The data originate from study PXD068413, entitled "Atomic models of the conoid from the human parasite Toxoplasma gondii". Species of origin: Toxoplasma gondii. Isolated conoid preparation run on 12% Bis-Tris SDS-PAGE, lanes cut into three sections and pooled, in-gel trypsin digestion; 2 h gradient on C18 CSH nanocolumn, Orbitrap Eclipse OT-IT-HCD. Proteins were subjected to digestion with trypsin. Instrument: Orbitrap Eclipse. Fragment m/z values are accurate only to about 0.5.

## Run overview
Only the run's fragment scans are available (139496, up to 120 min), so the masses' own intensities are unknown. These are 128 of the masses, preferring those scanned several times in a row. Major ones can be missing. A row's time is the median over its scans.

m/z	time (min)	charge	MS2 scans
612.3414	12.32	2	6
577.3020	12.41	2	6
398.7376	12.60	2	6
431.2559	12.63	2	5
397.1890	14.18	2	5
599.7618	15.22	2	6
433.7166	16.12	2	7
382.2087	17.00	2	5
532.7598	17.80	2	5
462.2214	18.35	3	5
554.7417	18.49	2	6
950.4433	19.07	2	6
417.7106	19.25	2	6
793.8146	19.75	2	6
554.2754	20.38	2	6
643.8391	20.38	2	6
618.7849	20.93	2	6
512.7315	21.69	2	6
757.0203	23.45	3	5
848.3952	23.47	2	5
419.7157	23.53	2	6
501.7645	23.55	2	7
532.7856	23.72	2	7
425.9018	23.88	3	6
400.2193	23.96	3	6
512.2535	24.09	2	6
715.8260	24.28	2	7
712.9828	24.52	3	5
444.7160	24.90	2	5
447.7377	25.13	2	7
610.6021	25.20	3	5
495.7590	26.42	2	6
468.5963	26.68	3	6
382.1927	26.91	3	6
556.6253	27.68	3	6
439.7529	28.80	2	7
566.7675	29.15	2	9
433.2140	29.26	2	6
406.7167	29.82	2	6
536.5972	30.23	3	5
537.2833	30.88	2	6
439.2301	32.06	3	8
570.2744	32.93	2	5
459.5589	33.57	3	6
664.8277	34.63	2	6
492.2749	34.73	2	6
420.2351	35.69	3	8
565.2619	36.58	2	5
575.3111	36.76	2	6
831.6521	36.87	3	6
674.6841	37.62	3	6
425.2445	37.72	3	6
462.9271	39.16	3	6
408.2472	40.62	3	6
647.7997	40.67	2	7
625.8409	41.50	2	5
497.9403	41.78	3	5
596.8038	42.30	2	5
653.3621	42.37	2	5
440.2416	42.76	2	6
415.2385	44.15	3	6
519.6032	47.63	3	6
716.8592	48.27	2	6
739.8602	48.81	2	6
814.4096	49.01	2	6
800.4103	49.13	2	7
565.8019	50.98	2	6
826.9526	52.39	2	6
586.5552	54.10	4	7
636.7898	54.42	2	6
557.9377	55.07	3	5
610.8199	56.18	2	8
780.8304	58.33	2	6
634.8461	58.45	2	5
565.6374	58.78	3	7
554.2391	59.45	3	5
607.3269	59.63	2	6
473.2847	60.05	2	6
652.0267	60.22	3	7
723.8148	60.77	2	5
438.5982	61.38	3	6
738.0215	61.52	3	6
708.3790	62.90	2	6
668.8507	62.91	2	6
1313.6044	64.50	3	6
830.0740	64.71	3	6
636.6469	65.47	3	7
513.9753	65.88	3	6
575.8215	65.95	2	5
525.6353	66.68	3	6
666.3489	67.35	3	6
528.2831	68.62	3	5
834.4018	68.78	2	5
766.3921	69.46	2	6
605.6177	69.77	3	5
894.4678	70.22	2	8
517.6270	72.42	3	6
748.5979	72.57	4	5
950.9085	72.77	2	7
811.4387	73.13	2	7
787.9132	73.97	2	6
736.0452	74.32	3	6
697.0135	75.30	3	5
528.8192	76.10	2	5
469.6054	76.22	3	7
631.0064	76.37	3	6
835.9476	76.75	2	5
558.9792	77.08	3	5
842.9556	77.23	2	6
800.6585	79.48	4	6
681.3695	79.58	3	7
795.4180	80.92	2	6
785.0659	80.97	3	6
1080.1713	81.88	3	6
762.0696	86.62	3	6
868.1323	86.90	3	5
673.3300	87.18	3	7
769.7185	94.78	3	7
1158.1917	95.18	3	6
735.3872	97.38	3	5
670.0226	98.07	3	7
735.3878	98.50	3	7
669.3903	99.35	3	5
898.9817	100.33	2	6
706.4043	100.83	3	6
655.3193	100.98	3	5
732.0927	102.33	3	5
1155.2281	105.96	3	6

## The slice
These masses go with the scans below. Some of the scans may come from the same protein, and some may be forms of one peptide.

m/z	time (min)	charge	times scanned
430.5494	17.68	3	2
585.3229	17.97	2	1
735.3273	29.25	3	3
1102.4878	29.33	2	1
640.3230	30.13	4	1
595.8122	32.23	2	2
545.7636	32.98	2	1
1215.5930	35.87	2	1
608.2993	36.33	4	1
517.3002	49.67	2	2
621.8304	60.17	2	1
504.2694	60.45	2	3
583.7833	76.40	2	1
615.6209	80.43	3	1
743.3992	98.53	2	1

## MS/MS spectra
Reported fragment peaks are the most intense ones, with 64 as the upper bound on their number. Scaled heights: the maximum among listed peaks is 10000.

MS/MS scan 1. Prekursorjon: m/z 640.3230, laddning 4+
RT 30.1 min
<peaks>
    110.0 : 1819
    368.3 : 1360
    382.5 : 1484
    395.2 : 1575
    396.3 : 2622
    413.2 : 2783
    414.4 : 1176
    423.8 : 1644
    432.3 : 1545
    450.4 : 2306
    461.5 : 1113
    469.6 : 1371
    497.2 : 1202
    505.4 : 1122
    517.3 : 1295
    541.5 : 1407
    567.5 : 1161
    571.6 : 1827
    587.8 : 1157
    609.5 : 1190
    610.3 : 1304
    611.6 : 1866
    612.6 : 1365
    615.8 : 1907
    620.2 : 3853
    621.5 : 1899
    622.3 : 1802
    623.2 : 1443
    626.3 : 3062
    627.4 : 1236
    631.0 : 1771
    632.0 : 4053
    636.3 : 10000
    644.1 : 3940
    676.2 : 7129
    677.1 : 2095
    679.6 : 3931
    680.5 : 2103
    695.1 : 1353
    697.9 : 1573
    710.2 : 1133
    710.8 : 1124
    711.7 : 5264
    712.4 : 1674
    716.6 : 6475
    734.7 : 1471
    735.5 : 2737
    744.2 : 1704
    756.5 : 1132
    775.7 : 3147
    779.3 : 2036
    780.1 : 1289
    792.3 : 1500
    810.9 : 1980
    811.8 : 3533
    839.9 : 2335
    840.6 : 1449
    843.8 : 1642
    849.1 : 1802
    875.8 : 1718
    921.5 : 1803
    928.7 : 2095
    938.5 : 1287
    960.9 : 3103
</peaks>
Assignment: QFHPEGLEAQAPRPHQGLDM[Oxidation]RK - firm
From: Transmembrane protein (TGRH88_025670, A0A7J6KBD0)
Peak assignments: 676.2: y(11)²⁺, 711.7: y(12)²⁺, 775.7: y(13)²⁺, 960.9: y(17)²⁺, 413.2: b(3), 735.5: y(6), 450.4: y(3), 810.9: y(14)²⁺ or y(21)³⁺, 110.0: immonium H, 921.5: b(8)-NH3, 875.8: y(15)²⁺, 395.2: b(3)-H2O, 432.3: y(3)-H2O or y(7)²⁺, 368.3: y(6)²⁺, 938.5: b(8), 505.4: b(9)²⁺

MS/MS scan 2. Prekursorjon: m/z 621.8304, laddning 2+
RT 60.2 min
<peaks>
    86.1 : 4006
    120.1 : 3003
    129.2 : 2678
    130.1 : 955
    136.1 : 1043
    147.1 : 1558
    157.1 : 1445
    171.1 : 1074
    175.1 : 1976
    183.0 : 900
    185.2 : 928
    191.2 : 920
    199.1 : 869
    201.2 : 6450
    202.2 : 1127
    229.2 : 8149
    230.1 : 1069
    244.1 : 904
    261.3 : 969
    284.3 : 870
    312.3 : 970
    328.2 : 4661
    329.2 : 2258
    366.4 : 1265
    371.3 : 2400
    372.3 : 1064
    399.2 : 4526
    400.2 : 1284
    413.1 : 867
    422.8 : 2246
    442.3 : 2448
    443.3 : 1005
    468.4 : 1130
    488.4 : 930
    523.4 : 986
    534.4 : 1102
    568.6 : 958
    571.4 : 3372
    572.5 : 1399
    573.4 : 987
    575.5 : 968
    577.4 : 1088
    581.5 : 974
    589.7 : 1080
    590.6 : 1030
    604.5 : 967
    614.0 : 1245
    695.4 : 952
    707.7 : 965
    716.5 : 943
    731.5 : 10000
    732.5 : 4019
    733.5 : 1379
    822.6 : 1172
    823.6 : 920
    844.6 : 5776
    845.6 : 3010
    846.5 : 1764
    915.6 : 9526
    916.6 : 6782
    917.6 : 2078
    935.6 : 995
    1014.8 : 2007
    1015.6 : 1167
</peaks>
Assignment: DLVAIC[Carbamidomethyl]EAPVR - firm
From: Large ribosomal subunit protein mL49 (TGME49_246000, A0A125YX92)
Peak assignments: 731.5: y(6), 915.6: y(8), 229.2: b(2), 916.6: y(8) iso1, 201.2: a(2), 844.6: y(7), 328.2: b(3), 399.2: b(4), 732.5: y(6) iso1, 86.1: immonium L/I, 571.4: y(5), 845.6: y(7) iso1, 442.3: y(4), 371.3: y(3), 422.8: y(7)²⁺, 175.1: y(1), 157.1: y(1)-H2O, 572.5: y(5) iso1, 400.2: b(4) iso1, 366.4: y(6)²⁺, 443.3: y(4) iso1

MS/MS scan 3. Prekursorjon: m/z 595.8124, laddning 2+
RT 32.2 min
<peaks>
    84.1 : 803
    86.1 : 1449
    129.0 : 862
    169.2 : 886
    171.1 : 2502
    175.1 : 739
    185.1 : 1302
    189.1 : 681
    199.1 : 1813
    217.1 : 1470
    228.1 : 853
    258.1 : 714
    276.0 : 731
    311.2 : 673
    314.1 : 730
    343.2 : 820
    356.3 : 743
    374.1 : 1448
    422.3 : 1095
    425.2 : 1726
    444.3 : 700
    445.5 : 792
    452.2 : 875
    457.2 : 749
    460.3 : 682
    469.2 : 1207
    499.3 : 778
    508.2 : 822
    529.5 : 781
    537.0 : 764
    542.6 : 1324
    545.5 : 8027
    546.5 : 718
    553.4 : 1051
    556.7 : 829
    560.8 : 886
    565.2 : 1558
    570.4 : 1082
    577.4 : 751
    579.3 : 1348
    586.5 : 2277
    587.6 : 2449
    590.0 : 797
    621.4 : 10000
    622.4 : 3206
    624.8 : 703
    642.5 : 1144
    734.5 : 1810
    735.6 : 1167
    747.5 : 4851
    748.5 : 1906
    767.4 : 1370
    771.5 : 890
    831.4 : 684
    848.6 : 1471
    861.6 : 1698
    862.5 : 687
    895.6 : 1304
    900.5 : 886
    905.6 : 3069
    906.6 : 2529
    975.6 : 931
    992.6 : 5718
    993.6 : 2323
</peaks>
Assignment: TPSGNLPVYSR - firm
From: Large ribosomal subunit protein mL49 (TGME49_246000, A0A125YX92)
Peak assignments: 621.4: y(5), 545.5: y(10)²⁺, 992.6: y(9), 622.4: y(5) iso1, 905.6: y(8), 993.6: y(9) iso1, 199.1: b(2), 734.5: y(6), 425.2: y(3), 848.6: y(7), 86.1: immonium L/I, 570.4: b(6), 553.4: b(6)-NH3, 343.2: b(4), 457.2: b(5), 175.1: y(1), 258.1: a(3), 444.3: y(8)-H2O²⁺, 311.2: y(5)²⁺

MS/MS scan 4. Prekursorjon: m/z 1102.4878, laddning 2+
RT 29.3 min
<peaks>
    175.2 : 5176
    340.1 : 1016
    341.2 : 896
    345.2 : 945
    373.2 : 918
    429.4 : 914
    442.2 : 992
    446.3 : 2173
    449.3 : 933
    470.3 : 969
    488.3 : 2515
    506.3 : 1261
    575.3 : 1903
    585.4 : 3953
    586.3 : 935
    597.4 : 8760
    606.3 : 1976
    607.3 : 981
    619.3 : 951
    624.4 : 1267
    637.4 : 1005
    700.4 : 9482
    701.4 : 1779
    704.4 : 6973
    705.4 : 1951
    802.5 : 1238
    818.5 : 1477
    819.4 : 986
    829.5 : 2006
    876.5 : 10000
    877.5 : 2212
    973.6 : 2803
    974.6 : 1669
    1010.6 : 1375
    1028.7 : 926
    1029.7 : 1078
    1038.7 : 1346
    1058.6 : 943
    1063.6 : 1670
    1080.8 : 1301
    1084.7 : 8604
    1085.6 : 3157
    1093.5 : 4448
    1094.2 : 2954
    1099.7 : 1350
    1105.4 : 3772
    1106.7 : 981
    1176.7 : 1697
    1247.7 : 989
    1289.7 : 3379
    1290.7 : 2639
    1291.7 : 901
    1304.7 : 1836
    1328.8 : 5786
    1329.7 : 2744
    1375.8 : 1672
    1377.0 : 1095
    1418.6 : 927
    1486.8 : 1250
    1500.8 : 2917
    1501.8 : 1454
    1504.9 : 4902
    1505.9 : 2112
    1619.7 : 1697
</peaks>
Assignment: ALREDDEAGAAGGDGDEETGLR - firm
From: Eukaryotic translation initiation factor 3 subunit G (TGME49_294670, A0A125YLN3)
Peak assignments: 876.5: y(8), 700.4: b(6), 704.4: y(6), 1328.8: b(14), 175.2: y(1), 1504.9: y(16), 1093.5: prec-H2O²⁺, 585.4: b(5), 1105.4: y(11), 1500.8: b(16), 973.6: y(9)-H2O, 1329.7: b(14) iso1, 877.5: y(8) iso1, 446.3: y(4), 1505.9: y(16) iso1, 829.5: b(7), 705.4: y(6) iso1, 575.3: y(5), 1304.7: y(14), 701.4: b(6) iso1, 1176.7: y(12), 1619.7: y(17), 1375.8: y(15), 974.6: y(9)-H2O iso1, 1501.8: b(16) iso1, 1010.6: b(10)-H2O or y(20)²⁺, 1099.7: b(11), 624.4: y(13)²⁺, 802.5: y(7)-NH3, 1377.0: y(15) iso1, 1247.7: y(13), 819.4: y(7), 470.3: b(4), 345.2: y(3), 586.3: b(5) iso1, 1028.7: b(10), 429.4: y(4)-NH3

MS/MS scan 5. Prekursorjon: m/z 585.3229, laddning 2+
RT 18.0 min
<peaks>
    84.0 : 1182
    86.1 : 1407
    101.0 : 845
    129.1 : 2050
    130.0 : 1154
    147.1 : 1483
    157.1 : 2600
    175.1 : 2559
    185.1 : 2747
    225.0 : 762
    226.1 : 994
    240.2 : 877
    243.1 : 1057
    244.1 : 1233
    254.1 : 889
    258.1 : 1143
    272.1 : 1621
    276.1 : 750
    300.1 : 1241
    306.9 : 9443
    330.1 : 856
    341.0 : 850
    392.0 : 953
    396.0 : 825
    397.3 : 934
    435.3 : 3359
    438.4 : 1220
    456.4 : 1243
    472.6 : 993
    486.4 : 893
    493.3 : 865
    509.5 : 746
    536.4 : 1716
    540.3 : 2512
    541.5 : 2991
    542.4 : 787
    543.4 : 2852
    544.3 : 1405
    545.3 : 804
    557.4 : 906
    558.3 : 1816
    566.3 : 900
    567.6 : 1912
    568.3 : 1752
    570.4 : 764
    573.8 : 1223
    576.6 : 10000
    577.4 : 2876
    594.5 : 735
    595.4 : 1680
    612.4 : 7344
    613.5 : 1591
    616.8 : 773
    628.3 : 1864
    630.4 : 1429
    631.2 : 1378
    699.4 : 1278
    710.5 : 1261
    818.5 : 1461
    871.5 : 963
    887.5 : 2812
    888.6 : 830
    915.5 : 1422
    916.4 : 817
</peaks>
Assignment: EQVVRSGAAPR - fair; else QNSIDPALRR - speculative
From: Uncharacterized protein (TGME49_213380, S8FC08), if the peptide is right
Peak assignments (first sequence): 576.6: prec-H2O²⁺, 306.9: b(5)²⁺, 612.4: b(5), 157.1: y(1)-H2O, 175.1: y(1), 540.3: y(6)-H2O, 558.3: y(6), 595.4: b(5)-NH3, 272.1: y(2), 613.5: b(5) iso1, 699.4: b(6), 456.4: b(4), 438.4: b(4)-H2O, 258.1: b(2), 254.1: y(2)-H2O, 240.2: b(2)-H2O, 594.5: b(5)-H2O

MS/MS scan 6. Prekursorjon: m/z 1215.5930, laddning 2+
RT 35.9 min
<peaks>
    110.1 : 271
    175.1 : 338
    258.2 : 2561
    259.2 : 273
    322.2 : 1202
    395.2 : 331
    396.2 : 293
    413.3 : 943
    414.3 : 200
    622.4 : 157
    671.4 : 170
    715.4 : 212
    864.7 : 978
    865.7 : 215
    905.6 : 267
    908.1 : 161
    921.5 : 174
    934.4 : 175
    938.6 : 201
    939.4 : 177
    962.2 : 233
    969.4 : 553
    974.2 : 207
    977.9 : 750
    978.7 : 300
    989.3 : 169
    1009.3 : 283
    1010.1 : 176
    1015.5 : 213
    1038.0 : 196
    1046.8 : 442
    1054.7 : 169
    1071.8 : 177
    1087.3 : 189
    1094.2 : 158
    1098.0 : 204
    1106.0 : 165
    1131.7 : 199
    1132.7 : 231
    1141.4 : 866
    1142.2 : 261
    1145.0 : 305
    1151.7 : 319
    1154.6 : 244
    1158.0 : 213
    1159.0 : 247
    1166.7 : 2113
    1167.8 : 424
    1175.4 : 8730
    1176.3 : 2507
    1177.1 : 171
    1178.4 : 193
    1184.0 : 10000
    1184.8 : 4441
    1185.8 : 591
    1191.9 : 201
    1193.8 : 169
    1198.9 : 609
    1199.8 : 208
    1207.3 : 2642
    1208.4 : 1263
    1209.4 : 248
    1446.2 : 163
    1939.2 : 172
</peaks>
Against scan 1, this peptide measures about 128.09 Da lighter. The peaks in common include that scan's b(3) and b(8). Moved by the same mass: that scan's y(3) to 322.2 (y(2) here).
Assignment: QFHPEGLEAQAPRPHQGLDM[Oxidation]R - good
From: Transmembrane protein (TGRH88_025670, A0A7J6KBD0)
Peak assignments: 258.2: b(2)-H2O, 322.2: y(2), 413.3: b(3), 969.4: y(8), 175.1: y(1), 395.2: b(3)-H2O, 1151.7: y(20)²⁺, 110.1: immonium H, 938.6: b(8), 414.3: b(3) iso1, 921.5: b(8)-NH3

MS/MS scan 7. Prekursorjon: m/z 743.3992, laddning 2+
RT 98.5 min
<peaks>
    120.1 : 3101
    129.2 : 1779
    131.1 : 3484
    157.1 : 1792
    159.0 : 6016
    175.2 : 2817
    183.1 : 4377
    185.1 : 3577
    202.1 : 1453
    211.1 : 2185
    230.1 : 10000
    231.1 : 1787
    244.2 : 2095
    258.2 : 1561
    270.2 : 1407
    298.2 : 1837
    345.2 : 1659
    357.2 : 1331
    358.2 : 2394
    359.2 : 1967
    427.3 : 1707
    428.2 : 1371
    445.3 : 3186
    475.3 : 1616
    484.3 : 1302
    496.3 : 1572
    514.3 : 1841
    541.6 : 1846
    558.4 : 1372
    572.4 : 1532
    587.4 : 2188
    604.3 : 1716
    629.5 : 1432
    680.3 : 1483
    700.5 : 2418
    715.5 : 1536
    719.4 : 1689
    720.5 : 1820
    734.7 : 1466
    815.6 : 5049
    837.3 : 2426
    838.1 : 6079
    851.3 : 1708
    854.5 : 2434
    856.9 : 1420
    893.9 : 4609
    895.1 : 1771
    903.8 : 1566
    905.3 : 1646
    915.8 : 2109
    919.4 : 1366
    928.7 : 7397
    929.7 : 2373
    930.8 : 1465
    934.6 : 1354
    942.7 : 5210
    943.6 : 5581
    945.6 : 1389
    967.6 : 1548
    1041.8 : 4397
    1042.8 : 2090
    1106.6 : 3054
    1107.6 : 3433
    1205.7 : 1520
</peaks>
Assignment: SNNEIIDLLEAVR - firm
From: EF-hand domain-containing protein (TGME49_319540, S8GSC8)
Peak assignments: 928.7: y(8), 815.6: y(7), 1041.8: y(9), 185.1: b(2)-NH3, 445.3: b(4), 175.2: y(1), 700.5: y(6), 929.7: y(8) iso1, 587.4: y(5), 1042.8: y(9) iso1, 298.2: b(3)-H2O, 157.1: y(1)-H2O, 427.3: b(4)-H2O, 345.2: y(3), 734.7: prec-H2O²⁺, 202.1: b(2), 558.4: b(5)

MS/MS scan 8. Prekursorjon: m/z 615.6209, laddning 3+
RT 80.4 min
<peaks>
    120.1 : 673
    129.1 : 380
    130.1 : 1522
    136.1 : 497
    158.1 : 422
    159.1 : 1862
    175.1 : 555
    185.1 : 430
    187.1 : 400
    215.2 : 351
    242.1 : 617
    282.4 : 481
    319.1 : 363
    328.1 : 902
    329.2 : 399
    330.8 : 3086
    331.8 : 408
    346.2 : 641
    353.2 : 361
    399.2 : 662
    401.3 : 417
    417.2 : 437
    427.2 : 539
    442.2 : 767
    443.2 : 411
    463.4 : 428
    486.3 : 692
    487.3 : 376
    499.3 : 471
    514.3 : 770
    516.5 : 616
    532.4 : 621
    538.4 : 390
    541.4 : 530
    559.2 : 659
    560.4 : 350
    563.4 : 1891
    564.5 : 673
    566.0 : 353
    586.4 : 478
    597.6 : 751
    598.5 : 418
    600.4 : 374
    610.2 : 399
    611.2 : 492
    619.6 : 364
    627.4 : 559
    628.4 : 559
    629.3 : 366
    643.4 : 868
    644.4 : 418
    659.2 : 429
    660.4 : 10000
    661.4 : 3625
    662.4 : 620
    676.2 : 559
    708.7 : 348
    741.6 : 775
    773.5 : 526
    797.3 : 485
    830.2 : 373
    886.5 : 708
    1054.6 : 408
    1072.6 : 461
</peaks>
Assignment: ETDVNPDDWIPPQYR - firm
From: Transmembrane protein (TGRH88_025670, A0A7J6KBD0)
Peak assignments: 660.4: y(5), 661.4: y(5) iso1, 330.8: y(5)²⁺, 563.4: y(4), 159.1: immonium W, 328.1: b(3)-H2O, 643.4: y(5)-NH3, 886.5: b(8), 564.5: y(4) iso1, 559.2: b(5), 346.2: b(3), 175.1: y(1), 427.2: b(4)-H2O, 773.5: y(6), 136.1: immonium Y, 1072.6: b(9), 644.4: y(5)-NH3 iso1

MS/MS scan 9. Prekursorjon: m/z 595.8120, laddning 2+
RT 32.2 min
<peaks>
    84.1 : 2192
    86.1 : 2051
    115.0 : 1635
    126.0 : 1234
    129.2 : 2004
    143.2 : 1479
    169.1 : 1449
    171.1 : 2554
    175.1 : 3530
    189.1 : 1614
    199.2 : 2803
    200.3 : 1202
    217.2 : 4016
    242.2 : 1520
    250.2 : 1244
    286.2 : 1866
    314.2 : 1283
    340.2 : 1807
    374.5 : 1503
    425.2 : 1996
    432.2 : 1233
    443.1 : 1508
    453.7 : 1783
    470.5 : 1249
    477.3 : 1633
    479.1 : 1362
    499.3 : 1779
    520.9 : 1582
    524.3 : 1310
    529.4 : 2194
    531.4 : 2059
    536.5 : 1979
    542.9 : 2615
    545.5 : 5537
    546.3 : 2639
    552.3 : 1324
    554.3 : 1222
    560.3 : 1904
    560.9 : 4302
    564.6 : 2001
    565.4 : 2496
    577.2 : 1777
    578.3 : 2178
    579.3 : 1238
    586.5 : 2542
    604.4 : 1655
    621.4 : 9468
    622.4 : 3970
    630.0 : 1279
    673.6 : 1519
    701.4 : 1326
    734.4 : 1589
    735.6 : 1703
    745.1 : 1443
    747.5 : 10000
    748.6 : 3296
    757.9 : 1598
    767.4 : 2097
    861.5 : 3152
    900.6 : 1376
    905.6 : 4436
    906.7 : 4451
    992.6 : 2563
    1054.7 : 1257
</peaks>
Same precursor as scan 3 and at about the same time. Recurring here: scan 3's b(2), y(1), y(5), y(6), y(8), y(9) and y(10)²⁺.
Assignment: TPSGNLPVYSR - firm
From: Large ribosomal subunit protein mL49 (TGME49_246000, A0A125YX92)
Peak assignments: 621.4: y(5), 545.5: y(10)²⁺, 905.6: y(8), 622.4: y(5) iso1, 175.1: y(1), 199.2: b(2), 992.6: y(9), 86.1: immonium L/I, 425.2: y(3) or y(7)²⁺, 286.2: b(3), 604.4: y(5)-NH3, 734.4: y(6), 552.3: b(6)-H2O, 524.3: y(4)

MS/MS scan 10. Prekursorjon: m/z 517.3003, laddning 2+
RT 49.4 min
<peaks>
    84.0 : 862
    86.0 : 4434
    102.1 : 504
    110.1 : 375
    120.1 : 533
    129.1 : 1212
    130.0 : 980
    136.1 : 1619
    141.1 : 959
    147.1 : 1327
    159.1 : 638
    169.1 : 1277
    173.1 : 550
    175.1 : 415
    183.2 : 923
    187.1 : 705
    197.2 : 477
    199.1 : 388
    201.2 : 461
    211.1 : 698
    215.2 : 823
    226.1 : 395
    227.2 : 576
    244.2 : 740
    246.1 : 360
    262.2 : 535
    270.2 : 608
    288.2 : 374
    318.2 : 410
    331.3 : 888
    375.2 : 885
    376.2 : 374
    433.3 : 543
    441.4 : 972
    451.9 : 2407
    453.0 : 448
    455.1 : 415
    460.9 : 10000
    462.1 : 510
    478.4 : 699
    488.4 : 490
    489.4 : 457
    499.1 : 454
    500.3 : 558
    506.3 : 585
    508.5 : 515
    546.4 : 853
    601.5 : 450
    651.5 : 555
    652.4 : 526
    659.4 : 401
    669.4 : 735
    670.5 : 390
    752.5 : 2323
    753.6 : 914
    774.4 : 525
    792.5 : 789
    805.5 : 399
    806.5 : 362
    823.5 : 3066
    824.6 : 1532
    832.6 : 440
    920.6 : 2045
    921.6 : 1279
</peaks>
Assignment: IPATYILDK - firm
From: Uncharacterized protein (TGME49_297130, A0A125YFD9)
Peak assignments: 460.9: y(8)²⁺, 823.5: y(7), 451.9: y(8)-H2O²⁺, 752.5: y(6), 920.6: y(8), 136.1: immonium Y, 824.6: y(7) iso1, 147.1: y(1), 921.6: y(8) iso1, 129.1: y(1)-H2O, 183.2: a(2), 753.6: y(6) iso1, 375.2: y(3), 546.4: b(5), 244.2: y(2)-H2O, 211.1: b(2), 651.5: y(5), 262.2: y(2), 508.5: prec-H2O²⁺, 488.4: y(4), 659.4: b(6), 805.5: y(7)-H2O

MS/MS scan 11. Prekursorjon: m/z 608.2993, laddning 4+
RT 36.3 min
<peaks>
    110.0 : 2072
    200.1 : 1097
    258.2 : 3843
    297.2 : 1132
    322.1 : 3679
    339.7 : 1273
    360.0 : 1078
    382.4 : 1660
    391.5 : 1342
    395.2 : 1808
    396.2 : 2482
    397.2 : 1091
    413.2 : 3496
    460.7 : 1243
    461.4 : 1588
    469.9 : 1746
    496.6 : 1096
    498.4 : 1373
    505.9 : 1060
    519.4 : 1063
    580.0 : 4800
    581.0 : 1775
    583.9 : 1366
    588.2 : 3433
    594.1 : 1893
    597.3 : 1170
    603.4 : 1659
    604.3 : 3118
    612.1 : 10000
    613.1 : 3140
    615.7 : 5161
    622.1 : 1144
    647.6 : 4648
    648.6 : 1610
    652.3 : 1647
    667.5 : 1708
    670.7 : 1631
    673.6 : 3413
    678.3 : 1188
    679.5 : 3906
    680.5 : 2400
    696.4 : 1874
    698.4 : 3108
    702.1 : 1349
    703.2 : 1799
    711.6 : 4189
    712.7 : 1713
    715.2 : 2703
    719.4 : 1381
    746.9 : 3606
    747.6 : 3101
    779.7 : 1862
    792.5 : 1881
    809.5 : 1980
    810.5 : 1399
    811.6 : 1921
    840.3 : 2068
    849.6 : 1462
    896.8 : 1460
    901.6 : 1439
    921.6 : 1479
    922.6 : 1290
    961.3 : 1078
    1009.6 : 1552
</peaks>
Against scan 1, the neutral mass is about 128.09 Da lighter. Shared peaks include that scan's b(3). Shifted by that mass, divided by the ion's charge: that scan's y(3) to 322.1 (y(2) here), y(11)²⁺ to 612.1 (y(10)²⁺ here), y(12)²⁺ to 647.6 (y(11)²⁺ here), y(13)²⁺ to 711.6 (y(12)²⁺ here), y(15)²⁺ to 811.6 (y(14)²⁺ here).
Assignment: QFHPEGLEAQAPRPHQGLDM[Oxidation]R - firm
From: Transmembrane protein (TGRH88_025670, A0A7J6KBD0)
Peak assignments: 612.1: y(10)²⁺, 647.6: y(11)²⁺, 711.6: y(12)²⁺, 258.2: b(2)-H2O, 322.1: y(2), 746.9: y(13)²⁺, 413.2: b(3), 673.6: y(18)³⁺, 110.0: immonium H, 809.5: b(7), 811.6: y(14)²⁺, 696.4: b(6), 395.2: b(3)-H2O, 469.9: b(8)²⁺, 1009.6: y(18)²⁺ or b(9), 896.8: y(16)²⁺, 678.3: b(6)-H2O, 961.3: y(17)²⁺

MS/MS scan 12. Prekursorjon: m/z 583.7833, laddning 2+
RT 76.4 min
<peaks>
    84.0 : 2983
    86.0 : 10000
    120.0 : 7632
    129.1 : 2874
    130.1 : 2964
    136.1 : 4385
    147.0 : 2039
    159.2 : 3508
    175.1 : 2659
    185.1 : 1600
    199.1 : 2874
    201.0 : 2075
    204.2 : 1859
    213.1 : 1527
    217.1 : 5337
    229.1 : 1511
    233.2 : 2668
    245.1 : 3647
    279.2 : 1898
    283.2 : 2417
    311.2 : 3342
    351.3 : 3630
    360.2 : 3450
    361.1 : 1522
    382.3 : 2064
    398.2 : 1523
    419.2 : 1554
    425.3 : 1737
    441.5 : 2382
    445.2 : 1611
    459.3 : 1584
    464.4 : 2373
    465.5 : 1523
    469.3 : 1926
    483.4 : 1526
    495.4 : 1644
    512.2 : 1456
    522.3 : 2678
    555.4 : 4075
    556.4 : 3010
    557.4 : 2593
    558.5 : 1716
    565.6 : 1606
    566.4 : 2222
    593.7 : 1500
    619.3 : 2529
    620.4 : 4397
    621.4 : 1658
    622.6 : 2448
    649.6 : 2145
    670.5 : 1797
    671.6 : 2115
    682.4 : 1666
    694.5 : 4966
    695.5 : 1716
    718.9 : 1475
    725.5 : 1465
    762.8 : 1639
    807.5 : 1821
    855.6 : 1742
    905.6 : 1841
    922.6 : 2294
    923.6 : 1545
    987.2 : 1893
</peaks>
Assignment: DEDLTELFGK - firm
From: Eukaryotic translation initiation factor 3 subunit G (TGME49_294670, A0A125YLN3)
Peak assignments: 86.0: immonium L/I, 120.0: immonium F, 217.1: a(2), 694.5: y(6), 245.1: b(2), 351.3: y(3), 360.2: b(3), 130.1: y(1)-NH3, 129.1: y(1)-H2O, 464.4: y(4), 922.6: y(8), 147.0: y(1), 204.2: y(2), 807.5: y(7), 695.5: y(6) iso1, 445.2: a(4), 923.6: y(8) iso1

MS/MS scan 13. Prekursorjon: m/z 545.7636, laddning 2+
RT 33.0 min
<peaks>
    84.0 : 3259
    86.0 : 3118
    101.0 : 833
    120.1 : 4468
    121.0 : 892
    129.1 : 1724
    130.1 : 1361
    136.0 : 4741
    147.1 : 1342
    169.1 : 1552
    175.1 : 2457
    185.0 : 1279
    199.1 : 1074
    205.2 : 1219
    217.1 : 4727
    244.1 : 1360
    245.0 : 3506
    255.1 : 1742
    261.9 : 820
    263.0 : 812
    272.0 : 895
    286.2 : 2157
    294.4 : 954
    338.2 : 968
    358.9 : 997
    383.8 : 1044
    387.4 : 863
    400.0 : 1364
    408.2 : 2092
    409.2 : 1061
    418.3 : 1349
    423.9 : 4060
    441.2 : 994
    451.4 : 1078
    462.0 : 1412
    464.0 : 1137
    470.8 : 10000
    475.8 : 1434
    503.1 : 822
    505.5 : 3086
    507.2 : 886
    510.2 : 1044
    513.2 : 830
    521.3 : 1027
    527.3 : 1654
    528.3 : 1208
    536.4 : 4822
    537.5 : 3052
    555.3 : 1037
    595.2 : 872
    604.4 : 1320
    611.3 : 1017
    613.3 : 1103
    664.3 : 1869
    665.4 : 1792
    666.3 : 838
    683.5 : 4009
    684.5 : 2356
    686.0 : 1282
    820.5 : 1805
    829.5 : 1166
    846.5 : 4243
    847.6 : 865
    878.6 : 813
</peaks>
Assignment: DEYFKNFK - firm
From: Transmembrane protein (TGRH88_025670, A0A7J6KBD0)
Peak assignments: 536.4: y(4), 136.0: immonium Y, 217.1: a(2), 120.1: immonium F, 846.5: y(6), 423.9: y(6)²⁺, 683.5: y(5), 245.0: b(2), 684.5: y(5) iso1, 408.2: b(3) or y(3), 129.1: y(1)-H2O, 147.1: y(1), 555.3: b(4), 294.4: y(2), 847.6: y(6) iso1

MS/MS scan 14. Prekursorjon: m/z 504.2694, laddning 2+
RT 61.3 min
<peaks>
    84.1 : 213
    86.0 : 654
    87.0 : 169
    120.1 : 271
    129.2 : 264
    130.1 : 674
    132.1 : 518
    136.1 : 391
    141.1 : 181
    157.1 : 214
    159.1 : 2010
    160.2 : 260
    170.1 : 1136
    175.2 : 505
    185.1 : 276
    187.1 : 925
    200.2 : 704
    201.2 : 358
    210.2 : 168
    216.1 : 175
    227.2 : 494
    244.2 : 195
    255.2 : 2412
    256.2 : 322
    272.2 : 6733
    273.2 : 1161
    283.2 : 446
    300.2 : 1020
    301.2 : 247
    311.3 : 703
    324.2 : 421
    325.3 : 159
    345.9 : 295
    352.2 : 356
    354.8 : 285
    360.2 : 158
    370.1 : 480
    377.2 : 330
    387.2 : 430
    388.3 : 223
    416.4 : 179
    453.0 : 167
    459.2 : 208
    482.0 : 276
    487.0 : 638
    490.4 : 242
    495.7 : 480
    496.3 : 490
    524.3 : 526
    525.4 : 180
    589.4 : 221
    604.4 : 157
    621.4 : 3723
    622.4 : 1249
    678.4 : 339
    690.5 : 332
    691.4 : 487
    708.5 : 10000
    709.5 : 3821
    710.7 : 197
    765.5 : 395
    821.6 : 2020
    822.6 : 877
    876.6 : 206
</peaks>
Assignment: WISPFTTR - firm
From: Transmembrane protein (TGRH88_025670, A0A7J6KBD0)
Peak assignments: 708.5: y(6), 272.2: a(2), 709.5: y(6) iso1, 621.4: y(5), 821.6: y(7), 622.4: y(5) iso1, 300.2: b(2), 822.6: y(7) iso1, 311.3: y(5)²⁺, 524.3: y(4), 175.2: y(1), 691.4: y(6)-NH3, 387.2: b(3), 690.5: y(6)-H2O, 377.2: y(3), 354.8: y(6)²⁺, 120.1: immonium F, 157.1: y(1)-H2O, 525.4: y(4) iso1

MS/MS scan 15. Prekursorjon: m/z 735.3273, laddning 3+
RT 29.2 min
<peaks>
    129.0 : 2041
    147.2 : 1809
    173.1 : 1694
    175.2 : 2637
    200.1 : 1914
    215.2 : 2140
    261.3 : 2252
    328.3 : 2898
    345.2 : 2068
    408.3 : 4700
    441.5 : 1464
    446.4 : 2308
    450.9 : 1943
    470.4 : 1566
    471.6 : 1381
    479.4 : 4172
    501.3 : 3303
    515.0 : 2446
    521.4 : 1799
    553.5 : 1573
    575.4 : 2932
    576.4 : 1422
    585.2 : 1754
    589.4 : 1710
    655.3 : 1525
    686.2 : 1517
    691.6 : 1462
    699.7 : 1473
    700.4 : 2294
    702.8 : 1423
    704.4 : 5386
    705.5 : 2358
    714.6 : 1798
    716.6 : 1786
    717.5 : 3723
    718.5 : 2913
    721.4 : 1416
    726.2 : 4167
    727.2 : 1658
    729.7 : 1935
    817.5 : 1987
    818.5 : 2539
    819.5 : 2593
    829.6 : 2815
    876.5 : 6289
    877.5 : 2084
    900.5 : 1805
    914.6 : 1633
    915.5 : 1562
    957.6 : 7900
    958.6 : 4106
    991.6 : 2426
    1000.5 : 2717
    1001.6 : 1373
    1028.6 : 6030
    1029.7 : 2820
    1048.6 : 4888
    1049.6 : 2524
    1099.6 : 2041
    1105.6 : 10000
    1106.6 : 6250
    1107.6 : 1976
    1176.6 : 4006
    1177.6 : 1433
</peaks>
Same neutral mass as scan 4, at another charge and at about the same time. The peaks in common include scan 4's y(3), y(4), y(5), y(6), y(7), y(8), y(11) and y(12).
Assignment: ALREDDEAGAAGGDGDEETGLR - firm
From: Eukaryotic translation initiation factor 3 subunit G (TGME49_294670, A0A125YLN3)
Peak assignments: 1105.6: y(11), 957.6: b(9), 876.5: y(8), 1106.6: y(11) iso1, 1028.6: b(10), 704.4: y(6), 1048.6: y(10), 479.4: b(9)²⁺, 958.6: b(9) iso1, 1176.6: y(12), 575.4: y(5), 328.3: y(3)-NH3, 1029.7: b(10) iso1, 829.6: b(7), 175.2: y(1), 819.5: y(7), 1049.6: y(10) iso1, 515.0: b(10)²⁺, 991.6: y(9), 705.5: y(6) iso1, 446.4: y(4), 700.4: b(6), 877.5: y(8) iso1, 345.2: y(3), 1099.6: b(11), 450.9: b(8)²⁺, 729.7: prec-H2O³⁺, 900.5: b(8), 553.5: y(11)²⁺, 470.4: b(4), 1177.6: y(12) iso1, 576.4: y(5) iso1

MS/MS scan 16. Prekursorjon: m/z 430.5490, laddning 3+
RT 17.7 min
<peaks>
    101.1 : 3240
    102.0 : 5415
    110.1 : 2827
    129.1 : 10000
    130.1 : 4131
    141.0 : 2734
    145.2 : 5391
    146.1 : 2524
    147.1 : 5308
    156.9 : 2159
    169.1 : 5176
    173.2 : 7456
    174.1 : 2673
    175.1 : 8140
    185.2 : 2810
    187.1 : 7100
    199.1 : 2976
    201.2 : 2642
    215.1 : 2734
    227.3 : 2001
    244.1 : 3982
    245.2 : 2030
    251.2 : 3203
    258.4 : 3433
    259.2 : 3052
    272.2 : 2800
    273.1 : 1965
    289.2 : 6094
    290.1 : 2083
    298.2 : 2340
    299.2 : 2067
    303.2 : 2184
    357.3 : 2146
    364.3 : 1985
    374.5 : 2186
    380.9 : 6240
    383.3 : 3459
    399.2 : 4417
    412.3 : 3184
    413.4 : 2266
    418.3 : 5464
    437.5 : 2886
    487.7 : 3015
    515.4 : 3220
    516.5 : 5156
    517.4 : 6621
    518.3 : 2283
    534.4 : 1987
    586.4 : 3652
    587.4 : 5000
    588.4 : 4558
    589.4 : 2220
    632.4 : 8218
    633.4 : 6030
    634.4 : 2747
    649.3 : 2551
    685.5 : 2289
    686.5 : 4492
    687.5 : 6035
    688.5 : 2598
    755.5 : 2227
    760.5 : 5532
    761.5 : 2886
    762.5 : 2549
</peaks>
Assignment: EGETLKDVENR - firm
From: Eukaryotic translation initiation factor 3 subunit G (TGME49_294670, A0A125YLN3)
Peak assignments: 632.4: y(5), 175.1: y(1), 187.1: b(2), 517.4: y(4), 380.9: y(6)²⁺, 289.2: y(2), 760.5: y(6), 418.3: y(3), 102.0: a(1), 169.1: b(2)-H2O, 399.2: b(4)-H2O, 487.7: y(8)²⁺, 437.5: y(7)²⁺, 761.5: y(6) iso1, 272.2: y(2)-NH3, 298.2: b(3)-H2O, 518.3: y(4) iso1, 755.5: b(7)-H2O

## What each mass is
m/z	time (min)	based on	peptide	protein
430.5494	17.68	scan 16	EGETLKDVENR	Eukaryotic translation initiation factor 3 subunit G (A0A125YLN3)
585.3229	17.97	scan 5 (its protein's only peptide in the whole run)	EQVVRSGAAPR (uncertain)	Uncharacterized protein (S8FC08), if the peptide is right (rests on one peptide)
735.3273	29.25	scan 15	ALREDDEAGAAGGDGDEETGLR	Eukaryotic translation initiation factor 3 subunit G (A0A125YLN3)
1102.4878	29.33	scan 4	ALREDDEAGAAGGDGDEETGLR	Eukaryotic translation initiation factor 3 subunit G (A0A125YLN3)
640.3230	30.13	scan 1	QFHPEGLEAQAPRPHQGLDM[Oxidation]RK	Transmembrane protein (A0A7J6KBD0)
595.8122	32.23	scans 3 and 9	TPSGNLPVYSR	Large ribosomal subunit protein mL49 (A0A125YX92)
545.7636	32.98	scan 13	DEYFKNFK	Transmembrane protein (A0A7J6KBD0)
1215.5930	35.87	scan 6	QFHPEGLEAQAPRPHQGLDM[Oxidation]R	Transmembrane protein (A0A7J6KBD0)
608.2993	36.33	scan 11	QFHPEGLEAQAPRPHQGLDM[Oxidation]R	Transmembrane protein (A0A7J6KBD0)
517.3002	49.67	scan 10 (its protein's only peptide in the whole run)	IPATYILDK	Uncharacterized protein (A0A125YFD9) (rests on one peptide)
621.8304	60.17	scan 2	DLVAIC[Carbamidomethyl]EAPVR	Large ribosomal subunit protein mL49 (A0A125YX92)
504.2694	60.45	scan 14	WISPFTTR	Transmembrane protein (A0A7J6KBD0)
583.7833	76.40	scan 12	DEDLTELFGK	Eukaryotic translation initiation factor 3 subunit G (A0A125YLN3)
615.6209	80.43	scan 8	ETDVNPDDWIPPQYR	Transmembrane protein (A0A7J6KBD0)
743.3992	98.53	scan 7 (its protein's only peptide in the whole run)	SNNEIIDLLEAVR	EF-hand domain-containing protein (S8GSC8) (rests on one peptide)

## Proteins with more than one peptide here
- Scans 1, 6, 8, 11, 13 and 14: 5 peptides of Transmembrane protein (TGRH88_025670, A0A7J6KBD0). These scans cover residues 45-66, 72-79, 167-174 and 201-215 of its 218 residues.
- Scans 2, 3 and 9: 2 peptides of Large ribosomal subunit protein mL49 (TGME49_246000, A0A125YX92). These scans cover residues 240-250 and 275-285 of its 310 residues.
- Scans 4, 12, 15 and 16: 3 peptides of Eukaryotic translation initiation factor 3 subunit G (TGME49_294670, A0A125YLN3). These scans cover residues 144-165, 179-189 and 207-216 of its 277 residues.